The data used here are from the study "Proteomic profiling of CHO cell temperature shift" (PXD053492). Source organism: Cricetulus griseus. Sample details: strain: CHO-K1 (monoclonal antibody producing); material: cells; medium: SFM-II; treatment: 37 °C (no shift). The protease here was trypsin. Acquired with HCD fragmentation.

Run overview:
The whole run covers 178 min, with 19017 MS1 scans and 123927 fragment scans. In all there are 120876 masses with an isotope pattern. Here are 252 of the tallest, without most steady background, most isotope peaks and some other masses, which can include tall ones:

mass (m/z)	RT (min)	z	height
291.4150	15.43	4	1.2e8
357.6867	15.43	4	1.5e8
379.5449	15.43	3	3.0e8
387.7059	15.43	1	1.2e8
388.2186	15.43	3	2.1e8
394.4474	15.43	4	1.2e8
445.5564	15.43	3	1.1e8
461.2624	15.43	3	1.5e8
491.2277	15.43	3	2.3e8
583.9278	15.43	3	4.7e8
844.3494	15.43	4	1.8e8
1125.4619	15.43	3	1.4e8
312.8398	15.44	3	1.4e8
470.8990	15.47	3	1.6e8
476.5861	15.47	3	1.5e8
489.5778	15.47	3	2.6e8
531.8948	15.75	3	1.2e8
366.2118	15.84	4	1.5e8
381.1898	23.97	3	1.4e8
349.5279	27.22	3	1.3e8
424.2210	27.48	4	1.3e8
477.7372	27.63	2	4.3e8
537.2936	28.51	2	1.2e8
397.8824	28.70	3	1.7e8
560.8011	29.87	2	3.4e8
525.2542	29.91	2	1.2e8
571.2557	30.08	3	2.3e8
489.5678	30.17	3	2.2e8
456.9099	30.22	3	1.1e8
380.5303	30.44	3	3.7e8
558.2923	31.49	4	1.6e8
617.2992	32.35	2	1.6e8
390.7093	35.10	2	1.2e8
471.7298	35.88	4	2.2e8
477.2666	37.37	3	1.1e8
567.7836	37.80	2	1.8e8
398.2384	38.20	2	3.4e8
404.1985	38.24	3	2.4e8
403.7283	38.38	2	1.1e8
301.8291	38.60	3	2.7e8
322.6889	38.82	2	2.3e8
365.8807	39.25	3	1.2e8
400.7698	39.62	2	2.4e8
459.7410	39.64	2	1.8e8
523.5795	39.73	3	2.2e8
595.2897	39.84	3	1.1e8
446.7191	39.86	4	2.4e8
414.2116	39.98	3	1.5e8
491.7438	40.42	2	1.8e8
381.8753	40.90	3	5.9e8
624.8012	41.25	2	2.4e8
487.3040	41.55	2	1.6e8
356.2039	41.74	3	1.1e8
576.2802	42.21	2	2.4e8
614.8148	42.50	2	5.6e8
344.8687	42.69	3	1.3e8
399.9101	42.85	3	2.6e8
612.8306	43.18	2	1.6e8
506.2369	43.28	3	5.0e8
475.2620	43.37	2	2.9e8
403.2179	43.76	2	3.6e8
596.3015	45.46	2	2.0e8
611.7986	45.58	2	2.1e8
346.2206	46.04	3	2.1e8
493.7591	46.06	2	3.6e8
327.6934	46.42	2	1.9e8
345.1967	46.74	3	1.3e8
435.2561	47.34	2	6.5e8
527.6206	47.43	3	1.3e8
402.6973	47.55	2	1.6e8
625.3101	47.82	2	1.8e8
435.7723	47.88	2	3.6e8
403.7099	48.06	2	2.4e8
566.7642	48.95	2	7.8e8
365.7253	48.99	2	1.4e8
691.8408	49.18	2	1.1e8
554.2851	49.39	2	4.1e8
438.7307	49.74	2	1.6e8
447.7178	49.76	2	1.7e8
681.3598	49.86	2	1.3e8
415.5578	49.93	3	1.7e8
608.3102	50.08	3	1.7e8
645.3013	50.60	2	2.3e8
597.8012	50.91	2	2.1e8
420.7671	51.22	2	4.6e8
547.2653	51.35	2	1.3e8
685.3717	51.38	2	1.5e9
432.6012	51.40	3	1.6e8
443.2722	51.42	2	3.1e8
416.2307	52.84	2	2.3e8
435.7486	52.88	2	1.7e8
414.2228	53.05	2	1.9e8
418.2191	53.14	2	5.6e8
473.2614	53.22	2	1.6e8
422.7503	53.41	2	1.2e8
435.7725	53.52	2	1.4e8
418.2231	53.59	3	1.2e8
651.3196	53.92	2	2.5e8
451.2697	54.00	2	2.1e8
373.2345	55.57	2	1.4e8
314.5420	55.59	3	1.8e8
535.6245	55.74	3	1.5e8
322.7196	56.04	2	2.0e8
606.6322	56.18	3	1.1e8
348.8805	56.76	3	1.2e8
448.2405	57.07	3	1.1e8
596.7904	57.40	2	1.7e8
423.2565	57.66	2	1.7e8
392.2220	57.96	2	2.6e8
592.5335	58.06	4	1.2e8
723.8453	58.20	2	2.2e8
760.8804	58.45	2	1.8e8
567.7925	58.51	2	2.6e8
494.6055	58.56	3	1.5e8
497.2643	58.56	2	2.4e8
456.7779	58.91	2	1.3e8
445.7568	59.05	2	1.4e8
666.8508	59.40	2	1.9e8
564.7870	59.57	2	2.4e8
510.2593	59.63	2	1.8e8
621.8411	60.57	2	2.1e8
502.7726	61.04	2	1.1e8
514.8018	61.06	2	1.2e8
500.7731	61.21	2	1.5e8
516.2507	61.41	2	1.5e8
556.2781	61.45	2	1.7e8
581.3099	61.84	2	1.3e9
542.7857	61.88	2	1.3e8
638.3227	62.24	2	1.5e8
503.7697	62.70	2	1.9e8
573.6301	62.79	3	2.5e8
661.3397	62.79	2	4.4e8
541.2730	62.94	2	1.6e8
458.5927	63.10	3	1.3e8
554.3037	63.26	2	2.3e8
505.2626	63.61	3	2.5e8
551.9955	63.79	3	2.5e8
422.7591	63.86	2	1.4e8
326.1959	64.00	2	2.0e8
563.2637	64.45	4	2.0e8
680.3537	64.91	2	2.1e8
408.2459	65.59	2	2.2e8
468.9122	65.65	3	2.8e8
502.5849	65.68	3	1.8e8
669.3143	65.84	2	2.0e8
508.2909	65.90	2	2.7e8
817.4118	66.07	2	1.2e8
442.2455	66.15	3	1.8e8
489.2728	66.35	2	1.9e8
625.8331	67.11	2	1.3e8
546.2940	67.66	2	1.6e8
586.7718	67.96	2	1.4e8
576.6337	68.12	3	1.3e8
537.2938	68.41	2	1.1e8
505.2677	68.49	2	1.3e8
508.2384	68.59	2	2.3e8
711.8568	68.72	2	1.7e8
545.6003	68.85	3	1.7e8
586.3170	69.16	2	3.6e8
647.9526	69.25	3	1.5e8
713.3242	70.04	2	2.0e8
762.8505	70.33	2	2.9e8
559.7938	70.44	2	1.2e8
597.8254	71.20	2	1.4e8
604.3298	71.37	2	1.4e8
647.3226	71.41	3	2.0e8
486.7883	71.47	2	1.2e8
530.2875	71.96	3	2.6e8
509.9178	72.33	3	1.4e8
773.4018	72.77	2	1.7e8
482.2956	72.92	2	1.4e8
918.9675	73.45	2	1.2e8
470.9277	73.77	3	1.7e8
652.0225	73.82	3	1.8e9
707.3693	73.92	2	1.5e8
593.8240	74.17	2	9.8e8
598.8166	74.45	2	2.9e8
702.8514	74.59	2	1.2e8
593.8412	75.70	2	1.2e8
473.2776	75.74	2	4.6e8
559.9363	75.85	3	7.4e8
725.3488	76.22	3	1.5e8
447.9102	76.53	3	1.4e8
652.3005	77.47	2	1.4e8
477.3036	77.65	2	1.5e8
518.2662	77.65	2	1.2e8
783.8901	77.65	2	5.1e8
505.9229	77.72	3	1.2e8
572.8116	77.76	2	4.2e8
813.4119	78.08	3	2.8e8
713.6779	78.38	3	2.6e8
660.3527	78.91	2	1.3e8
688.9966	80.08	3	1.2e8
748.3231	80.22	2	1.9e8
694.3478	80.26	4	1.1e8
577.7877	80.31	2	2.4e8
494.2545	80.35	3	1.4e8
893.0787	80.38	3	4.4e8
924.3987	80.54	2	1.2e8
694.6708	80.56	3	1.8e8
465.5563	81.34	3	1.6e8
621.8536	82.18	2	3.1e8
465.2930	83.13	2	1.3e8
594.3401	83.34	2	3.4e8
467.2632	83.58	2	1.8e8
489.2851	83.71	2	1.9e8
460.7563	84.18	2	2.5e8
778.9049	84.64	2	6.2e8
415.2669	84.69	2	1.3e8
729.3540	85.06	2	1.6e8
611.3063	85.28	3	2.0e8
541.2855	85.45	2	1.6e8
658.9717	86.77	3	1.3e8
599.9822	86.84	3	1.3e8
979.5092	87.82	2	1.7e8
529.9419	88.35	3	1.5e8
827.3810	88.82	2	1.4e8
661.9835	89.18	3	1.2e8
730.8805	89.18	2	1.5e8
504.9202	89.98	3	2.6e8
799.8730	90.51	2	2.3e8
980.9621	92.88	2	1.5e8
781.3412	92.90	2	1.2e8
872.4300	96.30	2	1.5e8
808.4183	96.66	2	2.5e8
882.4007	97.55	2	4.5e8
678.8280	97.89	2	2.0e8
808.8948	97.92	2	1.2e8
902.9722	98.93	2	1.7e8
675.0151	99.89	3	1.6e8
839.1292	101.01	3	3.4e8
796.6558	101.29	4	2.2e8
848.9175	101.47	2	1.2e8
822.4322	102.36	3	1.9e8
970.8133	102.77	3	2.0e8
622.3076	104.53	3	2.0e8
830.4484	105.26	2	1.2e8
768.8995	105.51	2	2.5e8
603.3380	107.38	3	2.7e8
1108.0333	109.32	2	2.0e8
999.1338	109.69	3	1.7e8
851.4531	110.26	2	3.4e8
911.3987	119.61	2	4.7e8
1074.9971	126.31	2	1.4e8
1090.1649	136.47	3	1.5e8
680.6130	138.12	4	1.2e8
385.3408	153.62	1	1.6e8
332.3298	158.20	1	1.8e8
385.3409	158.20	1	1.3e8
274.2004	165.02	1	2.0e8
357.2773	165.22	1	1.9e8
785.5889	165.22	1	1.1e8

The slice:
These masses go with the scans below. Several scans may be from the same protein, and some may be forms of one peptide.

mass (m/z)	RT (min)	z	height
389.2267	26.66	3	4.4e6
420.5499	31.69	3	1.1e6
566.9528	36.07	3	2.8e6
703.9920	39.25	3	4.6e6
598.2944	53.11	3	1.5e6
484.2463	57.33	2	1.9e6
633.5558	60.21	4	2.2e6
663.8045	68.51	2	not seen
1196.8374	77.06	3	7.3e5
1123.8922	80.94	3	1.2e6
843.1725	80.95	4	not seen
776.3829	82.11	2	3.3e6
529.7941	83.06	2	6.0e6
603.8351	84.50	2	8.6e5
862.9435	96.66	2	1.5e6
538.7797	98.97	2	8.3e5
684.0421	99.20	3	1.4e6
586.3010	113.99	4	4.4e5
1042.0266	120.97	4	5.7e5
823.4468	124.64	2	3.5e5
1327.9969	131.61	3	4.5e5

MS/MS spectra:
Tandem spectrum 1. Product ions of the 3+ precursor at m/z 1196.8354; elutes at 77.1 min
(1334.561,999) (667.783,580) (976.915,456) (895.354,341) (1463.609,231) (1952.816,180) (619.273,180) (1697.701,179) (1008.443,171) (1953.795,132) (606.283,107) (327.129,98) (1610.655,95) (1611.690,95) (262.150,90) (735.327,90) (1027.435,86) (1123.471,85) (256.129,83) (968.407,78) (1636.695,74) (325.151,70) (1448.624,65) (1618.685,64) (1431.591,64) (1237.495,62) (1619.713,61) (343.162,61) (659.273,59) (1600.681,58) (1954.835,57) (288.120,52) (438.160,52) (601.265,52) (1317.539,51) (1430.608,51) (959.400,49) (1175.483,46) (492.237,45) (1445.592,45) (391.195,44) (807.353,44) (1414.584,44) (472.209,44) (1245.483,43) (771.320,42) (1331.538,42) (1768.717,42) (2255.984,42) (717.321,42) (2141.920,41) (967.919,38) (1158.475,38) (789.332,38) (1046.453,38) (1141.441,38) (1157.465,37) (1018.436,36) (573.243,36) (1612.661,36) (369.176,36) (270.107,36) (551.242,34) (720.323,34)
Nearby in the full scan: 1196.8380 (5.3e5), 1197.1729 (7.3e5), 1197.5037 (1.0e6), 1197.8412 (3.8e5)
Peptide candidates:
1. GETVTNDNQSESSVSTPSASFEPNDIC(cam)ENTESR (0.99)
Protein: UBX domain-containing protein 4 (Ubxn4, G3GZQ8)
Fragment matches: {"y11": 1334.561, "y11++": 667.783, "y17++": 976.915, "y7": 895.354, "y12": 1463.609, "y17": 1952.816, "int(PSASFE)": 619.273, "y14": 1697.701, "y8": 1008.443, "y5": 606.283, "int(PND)": 327.129, "y13": 1610.655, "y2": 262.150, "y6": 735.327, "y18++": 1027.435, "y9": 1123.471, "int(PSA)": 256.129, "y17-NH3++": 968.407, "b16": 1636.695, "b14": 1448.624, "b16-H2O": 1618.685, "b14-NH3": 1431.591, "y10": 1237.495, "int(NDI)": 343.162, "y11-NH3++": 659.273, "b3": 288.120, "y11-NH3": 1317.539, "b14-H2O": 1430.608, "b9": 959.400, "b11": 1175.483, "y4": 492.237, "y12-H2O": 1445.592, "y3": 391.195, "b12-NH3": 1245.483, "b13-H2O": 1331.538, "y15": 1768.717, "y6-H2O": 717.321, "y17-H2O++": 967.919, "b11-NH3": 1158.475, "b10": 1046.453, "b11-H2O": 1157.465, "y18-H2O++": 1018.436, "b4-H2O": 369.176, "b3-H2O": 270.107}

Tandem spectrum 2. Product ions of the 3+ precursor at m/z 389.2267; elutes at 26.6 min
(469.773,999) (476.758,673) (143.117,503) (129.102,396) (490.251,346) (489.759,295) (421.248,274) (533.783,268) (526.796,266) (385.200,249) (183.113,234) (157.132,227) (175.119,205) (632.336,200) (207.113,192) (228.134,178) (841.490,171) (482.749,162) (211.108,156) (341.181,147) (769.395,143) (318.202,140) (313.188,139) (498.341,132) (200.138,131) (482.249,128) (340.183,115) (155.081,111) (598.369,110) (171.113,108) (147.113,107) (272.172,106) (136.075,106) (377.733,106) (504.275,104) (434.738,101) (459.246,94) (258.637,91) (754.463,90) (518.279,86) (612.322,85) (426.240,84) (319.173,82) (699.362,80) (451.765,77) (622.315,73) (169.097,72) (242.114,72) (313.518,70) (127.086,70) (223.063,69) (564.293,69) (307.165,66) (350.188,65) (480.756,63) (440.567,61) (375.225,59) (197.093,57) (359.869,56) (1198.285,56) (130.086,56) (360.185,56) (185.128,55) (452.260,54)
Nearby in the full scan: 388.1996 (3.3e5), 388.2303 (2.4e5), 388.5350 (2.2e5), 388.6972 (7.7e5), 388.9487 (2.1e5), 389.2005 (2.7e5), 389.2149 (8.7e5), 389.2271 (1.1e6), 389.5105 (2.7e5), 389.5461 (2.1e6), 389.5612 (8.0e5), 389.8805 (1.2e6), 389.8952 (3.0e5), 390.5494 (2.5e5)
Peptide candidates:
1. INPSGVKPTPR (0.99)
Protein: Kelch domain containing 4 (Klhdc4, G3GRV0)
Fragment matches: {"y9++": 469.773, "y8++": 421.248, "y10++": 526.796, "y1": 175.119, "b2": 228.134, "y8": 841.490, "b2-NH3": 211.108, "int(PSGV)": 341.181, "a2": 200.138, "y5": 598.369, "y2": 272.172, "y7++": 377.733, "y7": 754.463, "y10-NH3++": 518.279, "int(PSG)": 242.114, "y9+++": 313.518, "y4-H2O": 452.260}

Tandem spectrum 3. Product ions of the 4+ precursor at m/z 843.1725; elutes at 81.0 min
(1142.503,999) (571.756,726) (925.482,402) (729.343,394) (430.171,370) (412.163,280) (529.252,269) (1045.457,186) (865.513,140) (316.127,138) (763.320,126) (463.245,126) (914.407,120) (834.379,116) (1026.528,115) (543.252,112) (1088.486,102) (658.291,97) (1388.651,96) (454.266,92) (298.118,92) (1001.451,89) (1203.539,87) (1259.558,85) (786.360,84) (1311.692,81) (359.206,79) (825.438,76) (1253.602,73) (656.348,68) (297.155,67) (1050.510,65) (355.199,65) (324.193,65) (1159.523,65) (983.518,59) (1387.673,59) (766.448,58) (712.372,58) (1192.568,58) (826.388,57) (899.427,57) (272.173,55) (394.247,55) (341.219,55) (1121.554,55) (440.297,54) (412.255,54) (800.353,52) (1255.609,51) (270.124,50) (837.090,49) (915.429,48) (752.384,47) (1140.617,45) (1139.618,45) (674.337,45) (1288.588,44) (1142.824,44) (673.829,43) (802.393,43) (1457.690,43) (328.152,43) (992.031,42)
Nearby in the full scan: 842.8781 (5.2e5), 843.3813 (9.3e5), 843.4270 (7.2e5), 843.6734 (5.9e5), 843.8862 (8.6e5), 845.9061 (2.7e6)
Peptide candidates:
1. QVLAPSGLVPQAPPKPEDSAVEASSAGQEPC(cam)PR (0.90)
Protein: Kelch domain containing 4 (Klhdc4, G3GRV0)
Fragment matches: {"y11-NH3": 1142.503, "y11-NH3++": 571.756, "y4": 529.252, "b9": 865.513, "y8": 914.407, "y10": 1088.486, "y5": 658.291, "int(PSGLV)": 454.266, "y9": 1001.451, "y6": 786.360, "int(PQA)": 297.155, "int(KPE)": 355.199, "b3-NH3": 324.193, "y11": 1159.523, "b20-NH3++": 983.518, "y27++": 1387.673, "b8": 766.448, "y2": 272.173, "b4-H2O": 394.247, "b3": 341.219, "b4": 412.255, "b20++": 992.031}
Another precursor seems to contribute: KEELVSSEDDALALTPGNQGLPSR/3 at m/z 842.76, with y3 359.206, y9 925.482, y10 1026.528, y11 1139.618, b11 1203.539

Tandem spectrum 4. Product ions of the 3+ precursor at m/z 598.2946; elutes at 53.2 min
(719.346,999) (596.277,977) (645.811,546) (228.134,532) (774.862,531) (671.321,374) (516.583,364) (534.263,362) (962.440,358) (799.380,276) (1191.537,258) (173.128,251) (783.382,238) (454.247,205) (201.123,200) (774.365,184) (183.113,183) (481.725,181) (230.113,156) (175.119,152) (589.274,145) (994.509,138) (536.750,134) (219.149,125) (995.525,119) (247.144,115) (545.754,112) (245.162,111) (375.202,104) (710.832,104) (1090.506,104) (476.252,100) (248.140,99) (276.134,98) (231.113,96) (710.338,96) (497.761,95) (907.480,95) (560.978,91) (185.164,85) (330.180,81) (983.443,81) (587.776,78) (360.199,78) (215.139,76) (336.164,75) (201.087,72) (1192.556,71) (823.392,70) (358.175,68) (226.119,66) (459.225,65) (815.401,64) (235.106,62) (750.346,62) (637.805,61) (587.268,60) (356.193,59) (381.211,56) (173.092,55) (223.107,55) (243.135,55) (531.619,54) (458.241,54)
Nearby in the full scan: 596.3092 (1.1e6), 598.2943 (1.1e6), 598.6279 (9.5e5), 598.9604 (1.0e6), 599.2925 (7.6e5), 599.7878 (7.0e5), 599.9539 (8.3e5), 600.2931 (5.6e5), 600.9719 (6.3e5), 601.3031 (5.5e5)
Peptide candidates:
1. GAVQFVTQYQHSSGQR (0.99)
Protein: Protein transport protein SEC23 (Sec23a, G3HGF9)
Fragment matches: {"y12++": 719.346, "y10++": 596.277, "y11++": 645.811, "b3": 228.134, "y13-NH3++": 774.862, "y6": 671.321, "y5": 534.263, "y8": 962.440, "y7": 799.380, "int(VT-CO)": 173.128, "y13++": 783.382, "int(VT)": 201.123, "y13-H2O++": 774.365, "int(VT-H2O)": 183.113, "y8++": 481.725, "int(TQ)": 230.113, "y1": 175.119, "y9-H2O++": 536.750, "int(FV-CO)": 219.149, "int(FV)": 247.144, "y9++": 545.754, "int(VQF)": 375.202, "y12-NH3++": 710.832, "y9": 1090.506, "int(QFVT)": 476.252, "int(QF-CO)": 248.140, "int(QF)": 276.134, "y12-H2O++": 710.338, "y3": 360.199, "y6++": 336.164, "y10-H2O++": 587.268, "b4": 356.193}

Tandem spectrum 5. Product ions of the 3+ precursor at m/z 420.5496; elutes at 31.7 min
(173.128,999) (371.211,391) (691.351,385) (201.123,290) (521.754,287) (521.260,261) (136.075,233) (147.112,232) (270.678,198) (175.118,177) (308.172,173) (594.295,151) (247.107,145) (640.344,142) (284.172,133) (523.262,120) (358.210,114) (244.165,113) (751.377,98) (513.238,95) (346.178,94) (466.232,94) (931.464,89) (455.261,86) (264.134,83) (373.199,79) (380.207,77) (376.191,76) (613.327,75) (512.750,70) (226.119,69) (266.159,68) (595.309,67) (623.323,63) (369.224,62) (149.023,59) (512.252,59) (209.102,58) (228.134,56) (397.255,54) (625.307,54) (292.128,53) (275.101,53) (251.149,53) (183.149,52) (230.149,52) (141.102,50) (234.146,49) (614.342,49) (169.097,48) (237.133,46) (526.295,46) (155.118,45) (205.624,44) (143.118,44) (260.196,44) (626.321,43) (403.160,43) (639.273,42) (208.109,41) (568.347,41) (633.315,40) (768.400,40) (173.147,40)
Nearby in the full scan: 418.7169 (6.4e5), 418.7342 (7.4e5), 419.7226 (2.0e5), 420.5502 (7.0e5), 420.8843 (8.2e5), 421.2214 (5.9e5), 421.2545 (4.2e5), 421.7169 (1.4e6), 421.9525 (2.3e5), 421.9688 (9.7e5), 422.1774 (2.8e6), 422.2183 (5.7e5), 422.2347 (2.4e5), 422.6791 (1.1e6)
Peptide candidates:
1. TVQYQNELHK (0.99)
Protein: Ras-related protein Rab-22A isoform X3 (Rab22a, A0A9J7K9Z1)
Fragment matches: {"a2": 173.128, "b2": 201.123, "y8-NH3++": 521.754, "y8-H2O++": 521.260, "imm(Y)": 136.075, "y1": 147.112, "y5": 640.344, "y2": 284.172, "y6-NH3": 751.377, "y7++": 466.232, "y7": 931.464, "int(QY-CO)": 264.134, "y6-NH3++": 376.191, "y2-H2O": 266.159, "int(VQ)": 228.134, "y3": 397.255, "int(QY)": 292.128, "int(LH)": 251.149, "y4": 526.295, "y6": 768.400}

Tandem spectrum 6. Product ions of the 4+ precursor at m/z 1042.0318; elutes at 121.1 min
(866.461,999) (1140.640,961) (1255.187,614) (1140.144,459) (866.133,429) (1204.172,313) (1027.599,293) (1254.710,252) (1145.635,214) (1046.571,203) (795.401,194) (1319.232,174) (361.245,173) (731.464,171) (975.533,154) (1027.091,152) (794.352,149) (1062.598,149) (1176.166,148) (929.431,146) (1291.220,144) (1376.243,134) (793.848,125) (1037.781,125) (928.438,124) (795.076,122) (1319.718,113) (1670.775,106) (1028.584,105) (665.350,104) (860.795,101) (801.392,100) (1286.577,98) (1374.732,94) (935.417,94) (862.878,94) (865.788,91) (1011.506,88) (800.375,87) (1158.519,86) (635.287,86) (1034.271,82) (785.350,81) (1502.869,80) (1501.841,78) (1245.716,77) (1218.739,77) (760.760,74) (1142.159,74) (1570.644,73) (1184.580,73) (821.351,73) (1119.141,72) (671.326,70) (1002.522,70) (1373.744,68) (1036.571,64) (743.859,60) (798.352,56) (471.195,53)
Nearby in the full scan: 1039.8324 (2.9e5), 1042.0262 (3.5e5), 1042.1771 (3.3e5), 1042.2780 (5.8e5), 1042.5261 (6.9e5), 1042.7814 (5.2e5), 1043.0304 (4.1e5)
Peptide candidates:
1. GKVEEQEGATEQENGATGAPEPLEVIKEVVAEDGTVITIK (0.90)
Protein: Kelch domain containing 4 (Klhdc4, G3GRV0)
Fragment matches: {"y21++ iso1": 1140.640, "y21++": 1140.144, "y23++": 1204.172, "y19++ iso1": 1027.599, "y24++": 1254.710, "y11": 1145.635, "y10": 1046.571, "y3": 361.245, "y7": 731.464, "y9": 975.533, "y19++": 1027.091, "b15++ iso1": 794.352, "b15++": 793.848, "precursor-NH3++++": 1037.781, "b9": 928.438, "int(PEPLEV)": 665.350, "b12": 1286.577, "b19-NH3++": 935.417, "b7": 800.375, "b11": 1158.519, "b12-NH3++": 635.287, "b15-NH3++": 785.350, "y14": 1501.841, "b6": 671.326, "y13": 1373.744}

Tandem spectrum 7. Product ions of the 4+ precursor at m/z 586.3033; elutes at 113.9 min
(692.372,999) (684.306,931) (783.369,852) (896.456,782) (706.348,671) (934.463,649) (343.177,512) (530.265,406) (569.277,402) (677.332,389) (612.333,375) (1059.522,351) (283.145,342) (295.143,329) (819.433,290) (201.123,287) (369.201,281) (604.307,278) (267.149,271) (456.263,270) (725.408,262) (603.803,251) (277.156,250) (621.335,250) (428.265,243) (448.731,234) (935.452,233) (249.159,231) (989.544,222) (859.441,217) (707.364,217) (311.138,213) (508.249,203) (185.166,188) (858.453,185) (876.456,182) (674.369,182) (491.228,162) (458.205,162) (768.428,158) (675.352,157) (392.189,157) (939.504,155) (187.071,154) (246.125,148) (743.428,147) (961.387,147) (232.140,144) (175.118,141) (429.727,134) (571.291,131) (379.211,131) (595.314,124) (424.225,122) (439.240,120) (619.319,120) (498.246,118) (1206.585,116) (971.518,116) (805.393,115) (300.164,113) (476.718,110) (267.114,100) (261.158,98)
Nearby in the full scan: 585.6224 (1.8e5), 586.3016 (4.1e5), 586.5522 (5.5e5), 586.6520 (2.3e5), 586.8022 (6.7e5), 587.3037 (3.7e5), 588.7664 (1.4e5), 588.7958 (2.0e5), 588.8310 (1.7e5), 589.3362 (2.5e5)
Peptide candidates:
1. QLHELAPSIFFYLVDAEHGR (0.99)
Protein: ER membrane protein complex subunit 1 (LOC100764102, A0A9J7FF31)
Fragment matches: {"b6": 692.372, "y6": 684.306, "y7": 783.369, "y8": 896.456, "y9++": 530.265, "y5": 569.277, "y11++": 677.332, "y16+++": 612.333, "y9": 1059.522, "int(FY-CO)": 283.145, "int(FF)": 295.143, "int(SI)": 201.123, "y3": 369.201, "b5-NH3": 604.307, "int(FF-CO)": 267.149, "y10++": 603.803, "int(YL)": 277.156, "b5": 621.335, "y8++": 448.731, "int(YL-CO)": 249.159, "b9": 989.544, "b8-NH3": 859.441, "int(FY)": 311.138, "b4": 508.249, "b8-H2O": 858.453, "b8": 876.456, "b6-H2O": 674.369, "b4-NH3": 491.228, "int(FFY)": 458.205, "b6-NH3": 675.352, "y7++": 392.189, "int(DA)": 187.071, "y2": 232.140, "y1": 175.118, "b8-H2O++": 429.727, "int(IFFY)": 571.291, "b3": 379.211, "int(FYL)": 424.225, "y4": 498.246, "y10": 1206.585, "b9-H2O": 971.518, "int(IF)": 261.158}

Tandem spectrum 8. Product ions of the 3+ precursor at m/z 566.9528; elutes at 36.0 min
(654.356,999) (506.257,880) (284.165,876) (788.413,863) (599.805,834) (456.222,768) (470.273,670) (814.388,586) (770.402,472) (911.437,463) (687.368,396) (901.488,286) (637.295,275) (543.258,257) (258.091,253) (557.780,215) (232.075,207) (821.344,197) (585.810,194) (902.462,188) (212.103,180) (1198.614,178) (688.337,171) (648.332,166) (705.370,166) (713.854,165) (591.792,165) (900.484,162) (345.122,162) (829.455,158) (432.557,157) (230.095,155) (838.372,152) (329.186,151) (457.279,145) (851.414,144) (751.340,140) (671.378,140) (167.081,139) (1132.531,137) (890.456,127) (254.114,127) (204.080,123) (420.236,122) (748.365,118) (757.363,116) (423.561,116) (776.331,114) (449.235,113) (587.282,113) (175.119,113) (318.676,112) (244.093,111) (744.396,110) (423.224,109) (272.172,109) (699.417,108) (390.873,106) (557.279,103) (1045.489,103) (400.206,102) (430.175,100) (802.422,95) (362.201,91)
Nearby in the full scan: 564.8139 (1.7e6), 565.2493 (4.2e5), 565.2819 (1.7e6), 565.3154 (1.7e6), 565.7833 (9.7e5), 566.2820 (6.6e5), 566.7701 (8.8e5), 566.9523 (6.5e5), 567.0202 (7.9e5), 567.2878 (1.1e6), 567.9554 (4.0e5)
Peptide candidates:
1. KTQVTETPC(cam)SPPTPR (0.99)
Protein: Kelch domain containing 4 (Klhdc4, G3GRV0)
Fragment matches: {"y6": 654.356, "y5++": 284.165, "b7": 788.413, "y8++": 456.222, "y4": 470.273, "y7": 814.388, "b7-H2O": 770.402, "y8": 911.437, "b6": 687.368, "int(PC(cam))": 258.091, "int(PC(cam)S)": 345.122, "int(PC(cam)-CO)": 230.095, "b4": 457.279, "b10": 1132.531, "y1": 175.119, "y6-H2O++": 318.676, "y2": 272.172, "b9": 1045.489}

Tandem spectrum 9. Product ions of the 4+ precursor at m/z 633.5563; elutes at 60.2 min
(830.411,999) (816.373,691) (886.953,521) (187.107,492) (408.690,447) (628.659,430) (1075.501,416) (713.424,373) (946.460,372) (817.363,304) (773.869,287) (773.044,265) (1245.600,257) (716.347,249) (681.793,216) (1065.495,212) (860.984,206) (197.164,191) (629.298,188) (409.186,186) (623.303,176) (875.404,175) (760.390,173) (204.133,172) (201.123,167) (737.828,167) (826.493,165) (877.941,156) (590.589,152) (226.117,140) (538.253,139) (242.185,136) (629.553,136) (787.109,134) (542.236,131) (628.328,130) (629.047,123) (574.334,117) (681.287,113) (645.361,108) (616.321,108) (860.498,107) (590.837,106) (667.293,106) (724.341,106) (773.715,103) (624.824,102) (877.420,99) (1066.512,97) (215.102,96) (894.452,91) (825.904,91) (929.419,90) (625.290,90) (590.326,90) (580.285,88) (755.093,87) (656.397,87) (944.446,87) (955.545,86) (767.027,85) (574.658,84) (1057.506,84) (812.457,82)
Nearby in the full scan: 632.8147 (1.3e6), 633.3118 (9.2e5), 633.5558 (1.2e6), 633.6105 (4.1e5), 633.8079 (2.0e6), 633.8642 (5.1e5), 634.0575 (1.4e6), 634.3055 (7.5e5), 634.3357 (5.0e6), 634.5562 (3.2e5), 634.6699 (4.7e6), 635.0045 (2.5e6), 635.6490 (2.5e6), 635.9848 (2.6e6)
Peptide candidates:
1. DVDKGTQHSDMFLLKPEEAGEGK (0.90)
Protein: Kelch domain containing 4 (Klhdc4, G3GRV0)
Fragment matches: {"y8": 816.373, "a2": 187.107, "y8++": 408.690, "y14-NH3++": 773.869, "y21+++": 773.044, "precursor-NH3++++": 629.298, "y2": 204.133, "b13++": 737.828, "precursor-NH3++++ iso1": 629.553, "b10++": 542.236, "precursor-H2O++++": 629.047, "b12++": 681.287, "b2": 215.102, "y15++": 825.904}
Another precursor seems to contribute: KILDSVGIEADDDRLNK/3 at m/z 634.34, with b2 242.185, b6 656.397, y6 760.390, y8 946.460, b9 955.545, y9 1075.501, y11 1245.600

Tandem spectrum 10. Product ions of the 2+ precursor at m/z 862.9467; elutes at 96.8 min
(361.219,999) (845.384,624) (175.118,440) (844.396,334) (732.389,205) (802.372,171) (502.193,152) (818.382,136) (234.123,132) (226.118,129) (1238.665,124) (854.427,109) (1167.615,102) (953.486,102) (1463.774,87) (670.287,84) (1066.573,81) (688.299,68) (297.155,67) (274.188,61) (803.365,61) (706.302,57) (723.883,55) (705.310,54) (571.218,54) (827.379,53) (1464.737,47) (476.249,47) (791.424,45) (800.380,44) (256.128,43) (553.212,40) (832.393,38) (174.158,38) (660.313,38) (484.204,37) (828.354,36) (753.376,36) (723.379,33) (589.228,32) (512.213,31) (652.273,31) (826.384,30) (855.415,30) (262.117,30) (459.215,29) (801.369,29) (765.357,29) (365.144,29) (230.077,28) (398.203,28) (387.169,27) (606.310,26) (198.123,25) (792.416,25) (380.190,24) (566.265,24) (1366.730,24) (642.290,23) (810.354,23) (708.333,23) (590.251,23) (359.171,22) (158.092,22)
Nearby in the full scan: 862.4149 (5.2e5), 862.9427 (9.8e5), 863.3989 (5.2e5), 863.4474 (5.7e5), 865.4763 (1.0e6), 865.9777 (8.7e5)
Peptide candidates:
1. NFPQATLVTFATTGEK (0.99)
Protein: ER membrane protein complex subunit 1 (LOC100764102, A0A9J7FF31)
Fragment matches: {"y14++": 732.389, "a2": 234.123, "y12": 1238.665, "y8": 854.427, "y11": 1167.615, "y9": 953.486, "y14": 1463.774, "y10": 1066.573, "int(PQA)": 297.155, "y14-NH3++": 723.883, "y7": 753.376, "y14-H2O++": 723.379, "b2": 262.117, "int(PQAT)": 398.203, "y6": 606.310, "y13": 1366.730, "b6-NH3": 642.290, "b3": 359.171}

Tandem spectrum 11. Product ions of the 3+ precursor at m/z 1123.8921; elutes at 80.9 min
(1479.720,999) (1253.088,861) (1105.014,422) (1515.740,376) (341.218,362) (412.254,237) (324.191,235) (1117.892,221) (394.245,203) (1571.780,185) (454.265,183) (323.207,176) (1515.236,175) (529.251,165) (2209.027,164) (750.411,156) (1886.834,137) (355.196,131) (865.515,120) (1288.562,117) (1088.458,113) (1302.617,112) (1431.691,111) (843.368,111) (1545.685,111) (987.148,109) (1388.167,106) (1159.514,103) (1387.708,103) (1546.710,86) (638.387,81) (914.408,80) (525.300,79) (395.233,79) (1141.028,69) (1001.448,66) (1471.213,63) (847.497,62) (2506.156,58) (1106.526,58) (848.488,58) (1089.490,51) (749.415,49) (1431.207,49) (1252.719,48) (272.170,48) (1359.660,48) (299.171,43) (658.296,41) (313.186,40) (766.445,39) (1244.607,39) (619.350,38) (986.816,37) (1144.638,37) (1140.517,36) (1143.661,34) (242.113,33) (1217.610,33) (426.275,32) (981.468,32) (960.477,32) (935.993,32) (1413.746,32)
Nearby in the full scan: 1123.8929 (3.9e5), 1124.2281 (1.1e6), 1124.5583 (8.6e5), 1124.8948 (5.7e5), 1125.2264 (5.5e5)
Same neutral mass as scan 3, at another charge and at about the same time. Recurring here: scan 3's b8, b9, y2, y4, y5, y8, y9 and y11.
Peptide candidates:
1. QVLAPSGLVPQAPPKPEDSAVEASSAGQEPC(cam)PR (0.99)
Protein: Kelch domain containing 4 (Klhdc4, G3GRV0)
Fragment matches: {"y29++": 1479.720, "y24++": 1253.088, "y21++": 1105.014, "y30++ iso1": 1515.740, "b3": 341.218, "b4": 412.254, "b3-NH3": 324.191, "precursor-H2O+++": 1117.892, "b4-H2O": 394.245, "y31++": 1571.780, "int(PSGLV)": 454.265, "b3-H2O": 323.207, "y30++": 1515.236, "y4": 529.251, "y21": 2209.027, "y18": 1886.834, "int(KPE)": 355.196, "b9": 865.515, "y12": 1288.562, "y10": 1088.458, "y25++": 1302.617, "y7": 843.368, "y15": 1545.685, "y11": 1159.514, "y8": 914.408, "b4-NH3": 395.233, "y22++ iso1": 1141.028, "y9": 1001.448, "y29-NH3++": 1471.213, "b9-H2O": 847.497, "b9-NH3": 848.488, "b8-NH3": 749.415, "y28++": 1431.207, "y2": 272.170, "y5": 658.296, "b8": 766.445, "b12-NH3": 1144.638, "y22++": 1140.517, "b12-H2O": 1143.661, "int(PSG)": 242.113}

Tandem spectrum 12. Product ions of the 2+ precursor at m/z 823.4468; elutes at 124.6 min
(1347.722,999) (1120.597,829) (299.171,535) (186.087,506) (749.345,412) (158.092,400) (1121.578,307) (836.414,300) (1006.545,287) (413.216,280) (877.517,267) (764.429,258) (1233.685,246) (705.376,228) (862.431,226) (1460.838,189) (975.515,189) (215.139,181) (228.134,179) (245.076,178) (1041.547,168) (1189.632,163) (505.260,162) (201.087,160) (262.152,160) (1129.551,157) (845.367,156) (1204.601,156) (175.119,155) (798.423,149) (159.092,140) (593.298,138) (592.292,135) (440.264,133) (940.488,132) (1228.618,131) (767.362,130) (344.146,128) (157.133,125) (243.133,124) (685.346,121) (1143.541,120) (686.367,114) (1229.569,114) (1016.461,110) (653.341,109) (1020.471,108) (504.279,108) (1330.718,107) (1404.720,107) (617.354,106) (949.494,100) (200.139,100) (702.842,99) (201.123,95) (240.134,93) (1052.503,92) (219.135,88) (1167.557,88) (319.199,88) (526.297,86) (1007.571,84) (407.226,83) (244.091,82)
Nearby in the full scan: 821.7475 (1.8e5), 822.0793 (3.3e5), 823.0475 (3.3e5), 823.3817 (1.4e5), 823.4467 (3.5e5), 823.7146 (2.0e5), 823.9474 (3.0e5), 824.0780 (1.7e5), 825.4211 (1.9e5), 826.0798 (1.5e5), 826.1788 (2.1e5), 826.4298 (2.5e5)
Peptide candidates:
1. NAININELFIEISR (0.99)
Protein: Ras-related protein Rab-22A isoform X3 (Rab22a, A0A9J7K9Z1)
Fragment matches: {"y11": 1347.722, "y9": 1120.597, "b3": 299.171, "b2": 186.087, "a2": 158.092, "y8": 1006.545, "b4": 413.216, "y7": 877.517, "y6": 764.429, "y10": 1233.685, "y12": 1460.838, "int(EL-CO)": 215.139, "int(IN)": 228.134, "y2": 262.152, "y1": 175.119, "int(EL)": 243.133, "y4": 504.279, "y11-NH3": 1330.718, "y5": 617.354, "int(IN-CO)": 200.139, "int(IS)": 201.123, "b5": 526.297, "int(NE)": 244.091}

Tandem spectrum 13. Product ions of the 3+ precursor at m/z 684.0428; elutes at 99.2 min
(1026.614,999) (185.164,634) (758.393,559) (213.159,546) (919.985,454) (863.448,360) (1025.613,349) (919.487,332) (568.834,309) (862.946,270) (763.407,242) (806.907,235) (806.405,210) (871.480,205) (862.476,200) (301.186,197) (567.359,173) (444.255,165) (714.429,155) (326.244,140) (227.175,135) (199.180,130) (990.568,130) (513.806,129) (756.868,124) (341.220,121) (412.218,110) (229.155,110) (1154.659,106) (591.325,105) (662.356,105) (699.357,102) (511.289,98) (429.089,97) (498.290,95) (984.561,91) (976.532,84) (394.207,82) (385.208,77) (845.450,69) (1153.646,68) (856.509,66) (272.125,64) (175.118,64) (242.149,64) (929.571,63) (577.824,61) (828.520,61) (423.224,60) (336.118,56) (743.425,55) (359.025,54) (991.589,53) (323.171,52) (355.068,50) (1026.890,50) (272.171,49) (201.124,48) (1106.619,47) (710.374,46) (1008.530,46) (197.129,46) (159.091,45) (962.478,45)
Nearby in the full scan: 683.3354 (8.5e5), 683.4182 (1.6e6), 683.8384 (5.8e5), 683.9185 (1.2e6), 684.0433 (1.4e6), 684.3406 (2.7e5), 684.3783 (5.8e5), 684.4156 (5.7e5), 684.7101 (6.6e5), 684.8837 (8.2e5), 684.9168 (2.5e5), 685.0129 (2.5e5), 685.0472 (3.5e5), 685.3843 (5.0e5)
Peptide candidates:
1. VLLLVDDEYKVTAFPATR (0.99)
Protein: ER membrane protein complex subunit 1 (LOC100764102, A0A9J7FF31)
Fragment matches: {"a2": 185.164, "b2": 213.159, "y16++ iso1": 919.985, "y15++ iso1": 863.448, "y16++": 919.487, "y15++": 862.946, "y7": 763.407, "y14++ iso1": 806.907, "y14++": 806.405, "y8": 862.476, "y4": 444.255, "b3": 326.244, "y9": 990.568, "y13++": 756.868, "y5": 591.325, "y6": 662.356, "y12++": 699.357, "y8-NH3": 845.450, "y10": 1153.646, "y1": 175.118, "y8-NH3++": 423.224, "y6-NH3++": 323.171}

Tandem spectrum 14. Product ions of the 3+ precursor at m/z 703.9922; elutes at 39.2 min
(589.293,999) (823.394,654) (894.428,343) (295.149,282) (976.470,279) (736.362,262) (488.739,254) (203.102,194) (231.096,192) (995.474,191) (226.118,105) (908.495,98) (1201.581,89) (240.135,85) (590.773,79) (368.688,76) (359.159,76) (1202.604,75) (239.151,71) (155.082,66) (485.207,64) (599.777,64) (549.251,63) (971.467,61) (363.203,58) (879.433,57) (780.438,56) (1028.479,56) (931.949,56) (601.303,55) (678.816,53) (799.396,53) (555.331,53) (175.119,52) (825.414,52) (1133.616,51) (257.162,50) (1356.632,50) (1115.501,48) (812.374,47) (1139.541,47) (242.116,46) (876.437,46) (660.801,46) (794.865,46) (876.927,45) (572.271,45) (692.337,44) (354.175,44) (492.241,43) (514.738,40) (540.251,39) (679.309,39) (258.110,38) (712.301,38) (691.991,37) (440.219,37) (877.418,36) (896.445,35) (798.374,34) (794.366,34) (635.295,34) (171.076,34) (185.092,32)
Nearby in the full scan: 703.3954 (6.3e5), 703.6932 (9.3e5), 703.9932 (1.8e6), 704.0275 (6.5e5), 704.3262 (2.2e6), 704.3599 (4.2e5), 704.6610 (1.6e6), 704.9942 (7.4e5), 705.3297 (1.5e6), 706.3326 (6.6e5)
Peptide candidates:
1. TEQKPGSAGDGSTASFPETSR (0.99)
Protein: ER membrane protein complex subunit 1 (LOC100764102, A0A9J7FF31)
Fragment matches: {"y5": 589.293, "y7": 823.394, "y8": 894.428, "y5++": 295.149, "y6": 736.362, "a2": 203.102, "b2": 231.096, "y9": 995.474, "y6++": 368.688, "b3": 359.159, "int(PG)": 155.082, "b13-H2O++": 599.777, "b12-H2O++": 549.251, "y3": 363.203, "b11": 1028.479, "b15-H2O++": 678.816, "b8": 799.396, "y1": 175.119, "int(QK)": 257.162, "b12": 1115.501, "y17++": 812.374, "y11": 1139.541, "int(PGS)": 242.116, "y8-H2O": 876.437, "y5-NH3": 572.271, "y4": 492.241, "b11++": 514.738, "b15-NH3++": 679.309, "int(EQ)": 258.110, "y8-NH3": 877.418, "b14-H2O++": 635.295}

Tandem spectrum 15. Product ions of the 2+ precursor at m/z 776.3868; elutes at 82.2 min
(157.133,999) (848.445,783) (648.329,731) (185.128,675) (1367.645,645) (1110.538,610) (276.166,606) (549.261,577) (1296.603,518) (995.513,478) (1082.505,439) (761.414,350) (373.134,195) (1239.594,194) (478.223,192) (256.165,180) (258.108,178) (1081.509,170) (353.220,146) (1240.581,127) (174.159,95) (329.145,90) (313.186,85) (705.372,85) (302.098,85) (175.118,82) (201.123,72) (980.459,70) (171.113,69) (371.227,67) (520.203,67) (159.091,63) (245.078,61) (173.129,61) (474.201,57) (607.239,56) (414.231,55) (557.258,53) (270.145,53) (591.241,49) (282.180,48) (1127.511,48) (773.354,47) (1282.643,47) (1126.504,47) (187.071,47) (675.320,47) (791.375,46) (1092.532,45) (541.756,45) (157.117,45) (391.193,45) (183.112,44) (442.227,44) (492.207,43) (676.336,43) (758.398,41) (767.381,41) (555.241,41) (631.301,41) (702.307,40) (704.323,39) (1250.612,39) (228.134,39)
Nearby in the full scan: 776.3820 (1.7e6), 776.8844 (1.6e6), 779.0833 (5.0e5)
Peptide candidates: unidentified

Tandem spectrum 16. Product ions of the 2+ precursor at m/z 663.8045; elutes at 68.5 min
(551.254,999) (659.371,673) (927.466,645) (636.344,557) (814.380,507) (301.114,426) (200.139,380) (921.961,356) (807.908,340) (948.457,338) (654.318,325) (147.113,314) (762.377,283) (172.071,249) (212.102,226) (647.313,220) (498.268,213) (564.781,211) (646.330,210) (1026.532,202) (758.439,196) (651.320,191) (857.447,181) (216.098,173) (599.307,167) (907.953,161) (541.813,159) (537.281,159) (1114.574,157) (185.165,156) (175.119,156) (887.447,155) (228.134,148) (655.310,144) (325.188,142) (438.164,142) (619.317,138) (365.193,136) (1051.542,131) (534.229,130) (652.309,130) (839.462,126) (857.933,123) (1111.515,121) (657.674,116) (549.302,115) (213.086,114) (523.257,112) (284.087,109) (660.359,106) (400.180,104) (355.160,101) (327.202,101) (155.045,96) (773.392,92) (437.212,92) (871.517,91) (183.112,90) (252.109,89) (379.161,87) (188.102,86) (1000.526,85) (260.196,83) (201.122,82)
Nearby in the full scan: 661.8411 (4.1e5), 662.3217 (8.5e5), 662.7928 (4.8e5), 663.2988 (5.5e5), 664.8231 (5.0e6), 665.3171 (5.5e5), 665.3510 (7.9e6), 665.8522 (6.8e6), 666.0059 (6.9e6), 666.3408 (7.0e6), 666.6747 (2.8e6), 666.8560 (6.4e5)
Peptide candidates:
1. NTYWYTPPER (0.90)
Protein: Claudin domain-containing protein 1 (Cldnd1, A0A3L7HS96)
Fragment matches: {"y7": 948.457, "y6": 762.377, "y4": 498.268, "b2": 216.098, "y5": 599.307, "y1": 175.119, "y8": 1111.515, "b3": 379.161, "a2": 188.102}
Another precursor seems to contribute: GNEVLYNGFTGR/2 at m/z 663.82, with b2 172.071, b3 301.114, b4 400.180, y6 651.320, y7 814.380, y8 927.466, y9 1026.532

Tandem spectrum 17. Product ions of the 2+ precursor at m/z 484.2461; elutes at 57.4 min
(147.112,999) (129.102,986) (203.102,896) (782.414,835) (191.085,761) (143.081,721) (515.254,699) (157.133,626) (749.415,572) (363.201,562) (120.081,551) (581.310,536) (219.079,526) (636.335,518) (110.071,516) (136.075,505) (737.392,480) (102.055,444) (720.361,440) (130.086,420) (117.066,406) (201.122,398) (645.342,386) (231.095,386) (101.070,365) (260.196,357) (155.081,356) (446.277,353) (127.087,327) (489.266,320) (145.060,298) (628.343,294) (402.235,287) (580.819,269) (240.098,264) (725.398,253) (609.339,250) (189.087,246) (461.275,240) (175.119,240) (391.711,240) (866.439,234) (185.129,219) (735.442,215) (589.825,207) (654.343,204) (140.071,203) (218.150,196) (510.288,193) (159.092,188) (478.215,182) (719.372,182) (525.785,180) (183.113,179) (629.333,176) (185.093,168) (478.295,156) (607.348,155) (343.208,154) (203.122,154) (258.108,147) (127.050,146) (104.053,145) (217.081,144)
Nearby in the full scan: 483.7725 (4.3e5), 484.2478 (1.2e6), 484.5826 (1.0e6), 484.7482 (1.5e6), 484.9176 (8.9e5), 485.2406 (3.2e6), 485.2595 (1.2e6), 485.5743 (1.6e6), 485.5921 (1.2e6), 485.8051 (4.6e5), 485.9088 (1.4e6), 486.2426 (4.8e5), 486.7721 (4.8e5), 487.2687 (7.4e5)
Peptide candidates:
1. TEQYWLK (0.99)
Protein: Kelch domain containing 4 (Klhdc4, G3GRV0)
Fragment matches: {"y1": 147.112, "y1-H2O": 129.102, "a2": 203.102, "imm(Y)": 136.075, "y5": 737.392, "imm(E)": 102.055, "y5-NH3": 720.361, "y1-NH3": 130.086, "b2": 231.095, "imm(Q)": 101.070, "y2": 260.196, "y3": 446.277, "y4": 609.339, "y6": 866.439, "imm(W)": 159.092}

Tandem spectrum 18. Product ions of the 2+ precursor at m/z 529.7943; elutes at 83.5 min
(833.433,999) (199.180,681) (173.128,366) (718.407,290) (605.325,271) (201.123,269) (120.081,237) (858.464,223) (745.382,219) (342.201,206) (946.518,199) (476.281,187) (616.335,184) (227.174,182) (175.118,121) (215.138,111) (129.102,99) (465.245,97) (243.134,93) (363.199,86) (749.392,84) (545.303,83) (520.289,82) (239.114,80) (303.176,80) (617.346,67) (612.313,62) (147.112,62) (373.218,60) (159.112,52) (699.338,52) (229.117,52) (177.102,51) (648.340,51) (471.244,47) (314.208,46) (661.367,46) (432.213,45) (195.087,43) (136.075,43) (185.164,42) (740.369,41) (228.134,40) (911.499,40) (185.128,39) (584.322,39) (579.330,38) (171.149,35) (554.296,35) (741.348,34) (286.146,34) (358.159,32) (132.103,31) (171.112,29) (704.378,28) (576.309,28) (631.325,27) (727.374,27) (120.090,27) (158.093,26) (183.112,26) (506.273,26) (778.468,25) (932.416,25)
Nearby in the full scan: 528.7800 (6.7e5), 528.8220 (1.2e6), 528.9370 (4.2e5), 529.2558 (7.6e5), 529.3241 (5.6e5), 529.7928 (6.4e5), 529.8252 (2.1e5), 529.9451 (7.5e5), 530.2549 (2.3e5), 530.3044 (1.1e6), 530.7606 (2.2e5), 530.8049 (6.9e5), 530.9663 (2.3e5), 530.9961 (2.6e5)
Peptide candidates:
1. SLLEALEQR (0.99)
Protein: Coiled-coil and C2 domain-containing protein 1A (H671_3g9836, A0A061I841)
Fragment matches: {"a2": 173.128, "b2": 201.123, "y7": 858.464, "y6": 745.382, "y5": 616.335, "y1": 175.118, "y4": 545.303, "y2": 303.176, "b3": 314.208, "y3": 432.213, "y2-NH3": 286.146, "y6-H2O": 727.374, "y1-NH3": 158.093, "b2-H2O": 183.112}

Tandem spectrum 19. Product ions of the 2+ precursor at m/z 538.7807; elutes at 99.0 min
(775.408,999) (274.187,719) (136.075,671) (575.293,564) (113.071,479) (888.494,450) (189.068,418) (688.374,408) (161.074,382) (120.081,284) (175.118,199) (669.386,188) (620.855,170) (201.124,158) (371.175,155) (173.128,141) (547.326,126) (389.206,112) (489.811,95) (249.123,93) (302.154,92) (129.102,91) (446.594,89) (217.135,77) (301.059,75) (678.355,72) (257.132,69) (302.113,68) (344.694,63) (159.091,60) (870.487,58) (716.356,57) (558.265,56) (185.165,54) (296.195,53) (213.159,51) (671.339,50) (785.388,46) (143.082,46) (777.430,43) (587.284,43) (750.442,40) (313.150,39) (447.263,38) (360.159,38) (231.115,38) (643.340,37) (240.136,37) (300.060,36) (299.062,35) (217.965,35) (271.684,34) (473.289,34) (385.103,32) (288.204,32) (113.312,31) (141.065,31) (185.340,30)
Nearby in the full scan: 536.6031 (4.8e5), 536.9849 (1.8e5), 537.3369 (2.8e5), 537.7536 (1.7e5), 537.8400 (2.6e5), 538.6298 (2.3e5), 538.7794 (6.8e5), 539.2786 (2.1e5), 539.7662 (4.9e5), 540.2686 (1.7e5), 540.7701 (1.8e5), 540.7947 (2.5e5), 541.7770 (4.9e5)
Peptide candidates:
1. GMLSIWDVR (0.99)
Protein: Nucleoporin Nup43 (Nup43, A0A061IIZ7)
Fragment matches: {"y6": 775.408, "y2": 274.187, "y4": 575.293, "y7": 888.494, "b2": 189.068, "y5": 688.374, "a2": 161.074, "y1": 175.118, "int(LS)": 201.124, "b4-H2O": 371.175, "int(LS-CO)": 173.128, "b3": 302.154, "int(WD)": 302.113, "y5++": 344.694, "imm(W)": 159.091, "y7-H2O": 870.487, "y4-NH3": 558.265, "y5-NH3": 671.339}

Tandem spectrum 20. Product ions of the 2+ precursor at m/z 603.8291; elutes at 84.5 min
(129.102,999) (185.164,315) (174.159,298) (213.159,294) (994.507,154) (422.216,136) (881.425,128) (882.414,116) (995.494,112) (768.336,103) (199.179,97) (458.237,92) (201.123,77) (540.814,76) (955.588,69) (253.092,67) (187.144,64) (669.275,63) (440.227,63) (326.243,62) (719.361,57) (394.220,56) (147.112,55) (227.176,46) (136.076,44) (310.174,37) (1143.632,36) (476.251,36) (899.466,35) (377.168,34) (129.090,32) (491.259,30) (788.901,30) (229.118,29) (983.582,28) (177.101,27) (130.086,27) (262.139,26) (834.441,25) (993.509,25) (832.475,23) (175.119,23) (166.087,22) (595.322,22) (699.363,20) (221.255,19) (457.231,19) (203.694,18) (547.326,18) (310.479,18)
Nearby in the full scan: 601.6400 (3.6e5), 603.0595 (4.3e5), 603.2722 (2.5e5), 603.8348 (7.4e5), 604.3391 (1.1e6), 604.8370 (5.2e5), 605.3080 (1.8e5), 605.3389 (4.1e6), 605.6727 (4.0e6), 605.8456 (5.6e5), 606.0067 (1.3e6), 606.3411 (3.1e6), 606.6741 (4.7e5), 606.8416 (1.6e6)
Peptide candidates:
1. VLLLVDDEYK (0.90)
Protein: ER membrane protein complex subunit 1 (LOC100764102, A0A9J7FF31)
Fragment matches: {"y1-H2O": 129.102, "a2": 185.164, "b2": 213.159, "y8": 994.507, "y7": 881.425, "y6": 768.336, "y5": 669.275, "b3": 326.243, "y1": 147.112, "imm(Y)": 136.076, "y2": 310.174, "y1-NH3": 130.086, "precursor-NH3++": 595.322}

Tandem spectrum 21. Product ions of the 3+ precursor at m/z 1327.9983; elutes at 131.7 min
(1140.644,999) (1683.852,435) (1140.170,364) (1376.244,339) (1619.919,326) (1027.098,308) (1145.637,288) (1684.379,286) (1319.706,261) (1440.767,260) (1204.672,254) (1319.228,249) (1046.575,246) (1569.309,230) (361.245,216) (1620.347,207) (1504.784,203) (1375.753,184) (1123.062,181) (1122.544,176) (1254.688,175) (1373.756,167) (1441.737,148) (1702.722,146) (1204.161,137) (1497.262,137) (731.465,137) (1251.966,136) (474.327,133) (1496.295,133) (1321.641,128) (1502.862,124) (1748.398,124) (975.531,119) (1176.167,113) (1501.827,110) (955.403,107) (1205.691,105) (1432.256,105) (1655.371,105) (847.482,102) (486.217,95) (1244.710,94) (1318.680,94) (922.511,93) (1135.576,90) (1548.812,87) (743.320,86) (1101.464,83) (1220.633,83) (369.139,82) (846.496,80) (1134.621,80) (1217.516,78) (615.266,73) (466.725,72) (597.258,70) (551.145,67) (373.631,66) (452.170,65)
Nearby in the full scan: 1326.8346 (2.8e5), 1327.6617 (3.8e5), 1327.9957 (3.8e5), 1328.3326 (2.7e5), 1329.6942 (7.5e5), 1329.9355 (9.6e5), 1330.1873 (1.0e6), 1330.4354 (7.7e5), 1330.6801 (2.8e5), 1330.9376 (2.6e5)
Peptide candidates:
1. VEEQEGATEQEN(deam)GATGAPEPLEVIKEVVAEDGTVITIK picked at isotope +1 (0.90)
Protein: Kelch domain containing 4 (Klhdc4, G3GRV0)
Fragment matches: {"y33++": 1683.852, "y27++": 1376.244, "y19++": 1027.098, "y11": 1145.637, "y28++": 1440.767, "y23++ iso1": 1204.672, "y10": 1046.575, "y30++": 1569.309, "y3": 361.245, "y29++": 1504.784, "y24++": 1254.688, "y13": 1373.756, "b17": 1702.722, "y23++": 1204.161, "y7": 731.465, "y4": 474.327, "y29-NH3++": 1496.295, "precursor-H2O+++": 1321.641, "y34++": 1748.398, "y9": 975.531, "y14": 1501.827, "b9-H2O": 955.403, "y28-NH3++": 1432.256, "y32++": 1655.371, "b4": 486.217, "y12": 1244.710, "b7": 743.320, "b10": 1101.464, "y8": 846.496, "b5": 615.266, "b5-H2O": 597.258}

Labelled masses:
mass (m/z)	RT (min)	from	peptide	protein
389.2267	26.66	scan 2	INPSGVKPTPR	Klhdc4
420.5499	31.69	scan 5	TVQYQNELHK	Rab22a
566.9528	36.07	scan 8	KTQVTETPC(cam)SPPTPR	Klhdc4
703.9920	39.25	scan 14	TEQKPGSAGDGSTASFPETSR	ER membrane protein complex subunit 1 (A0A9J7FF31)
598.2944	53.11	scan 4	GAVQFVTQYQHSSGQR	Sec23a
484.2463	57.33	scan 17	TEQYWLK	Klhdc4
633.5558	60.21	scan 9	DVDKGTQHSDMFLLKPEEAGEGK	Klhdc4
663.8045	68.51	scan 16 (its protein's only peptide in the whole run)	NTYWYTPPER	Cldnd1 (rests on one peptide)
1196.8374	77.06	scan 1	GETVTNDNQSESSVSTPSASFEPNDIC(cam)ENTESR	Ubxn4
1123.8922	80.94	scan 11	QVLAPSGLVPQAPPKPEDSAVEASSAGQEPC(cam)PR	Klhdc4
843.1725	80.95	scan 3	QVLAPSGLVPQAPPKPEDSAVEASSAGQEPC(cam)PR	Klhdc4
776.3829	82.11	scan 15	unknown	-
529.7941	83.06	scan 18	SLLEALEQR	Coiled-coil and C2 domain-containing protein 1A (A0A061I841)
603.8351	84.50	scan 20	VLLLVDDEYK	ER membrane protein complex subunit 1 (A0A9J7FF31)
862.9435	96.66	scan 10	NFPQATLVTFATTGEK	ER membrane protein complex subunit 1 (A0A9J7FF31)
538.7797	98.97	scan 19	GMLSIWDVR	Nup43
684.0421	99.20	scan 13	VLLLVDDEYKVTAFPATR	ER membrane protein complex subunit 1 (A0A9J7FF31)
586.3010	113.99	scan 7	QLHELAPSIFFYLVDAEHGR	ER membrane protein complex subunit 1 (A0A9J7FF31)
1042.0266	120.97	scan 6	GKVEEQEGATEQENGATGAPEPLEVIKEVVAEDGTVITIK	Klhdc4
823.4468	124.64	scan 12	NAININELFIEISR	Rab22a
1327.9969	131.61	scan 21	VEEQEGATEQEN(deam)GATGAPEPLEVIKEVVAEDGTVITIK picked at isotope +1	Klhdc4

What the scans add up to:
- Scans 2, 3, 6, 8, 9, 11, 17 and 21: 7 peptides of Kelch domain containing 4 (Klhdc4, G3GRV0). These scans cover residues 50-64, 258-280, 286-296, 360-432 and 544-550 of its 589 residues.
- Scans 5 and 12: 2 peptides of Ras-related protein Rab-22A isoform X3 (Rab22a, A0A9J7K9Z1). These scans cover residues 46-55 and 159-172 of its 202 residues.
- Scans 7, 10, 13, 14 and 20: 5 peptides of ER membrane protein complex subunit 1 (LOC100764102, A0A9J7FF31). These scans cover residues 325-340, 350-370, 651-668 and 673-692 of its 1005 residues.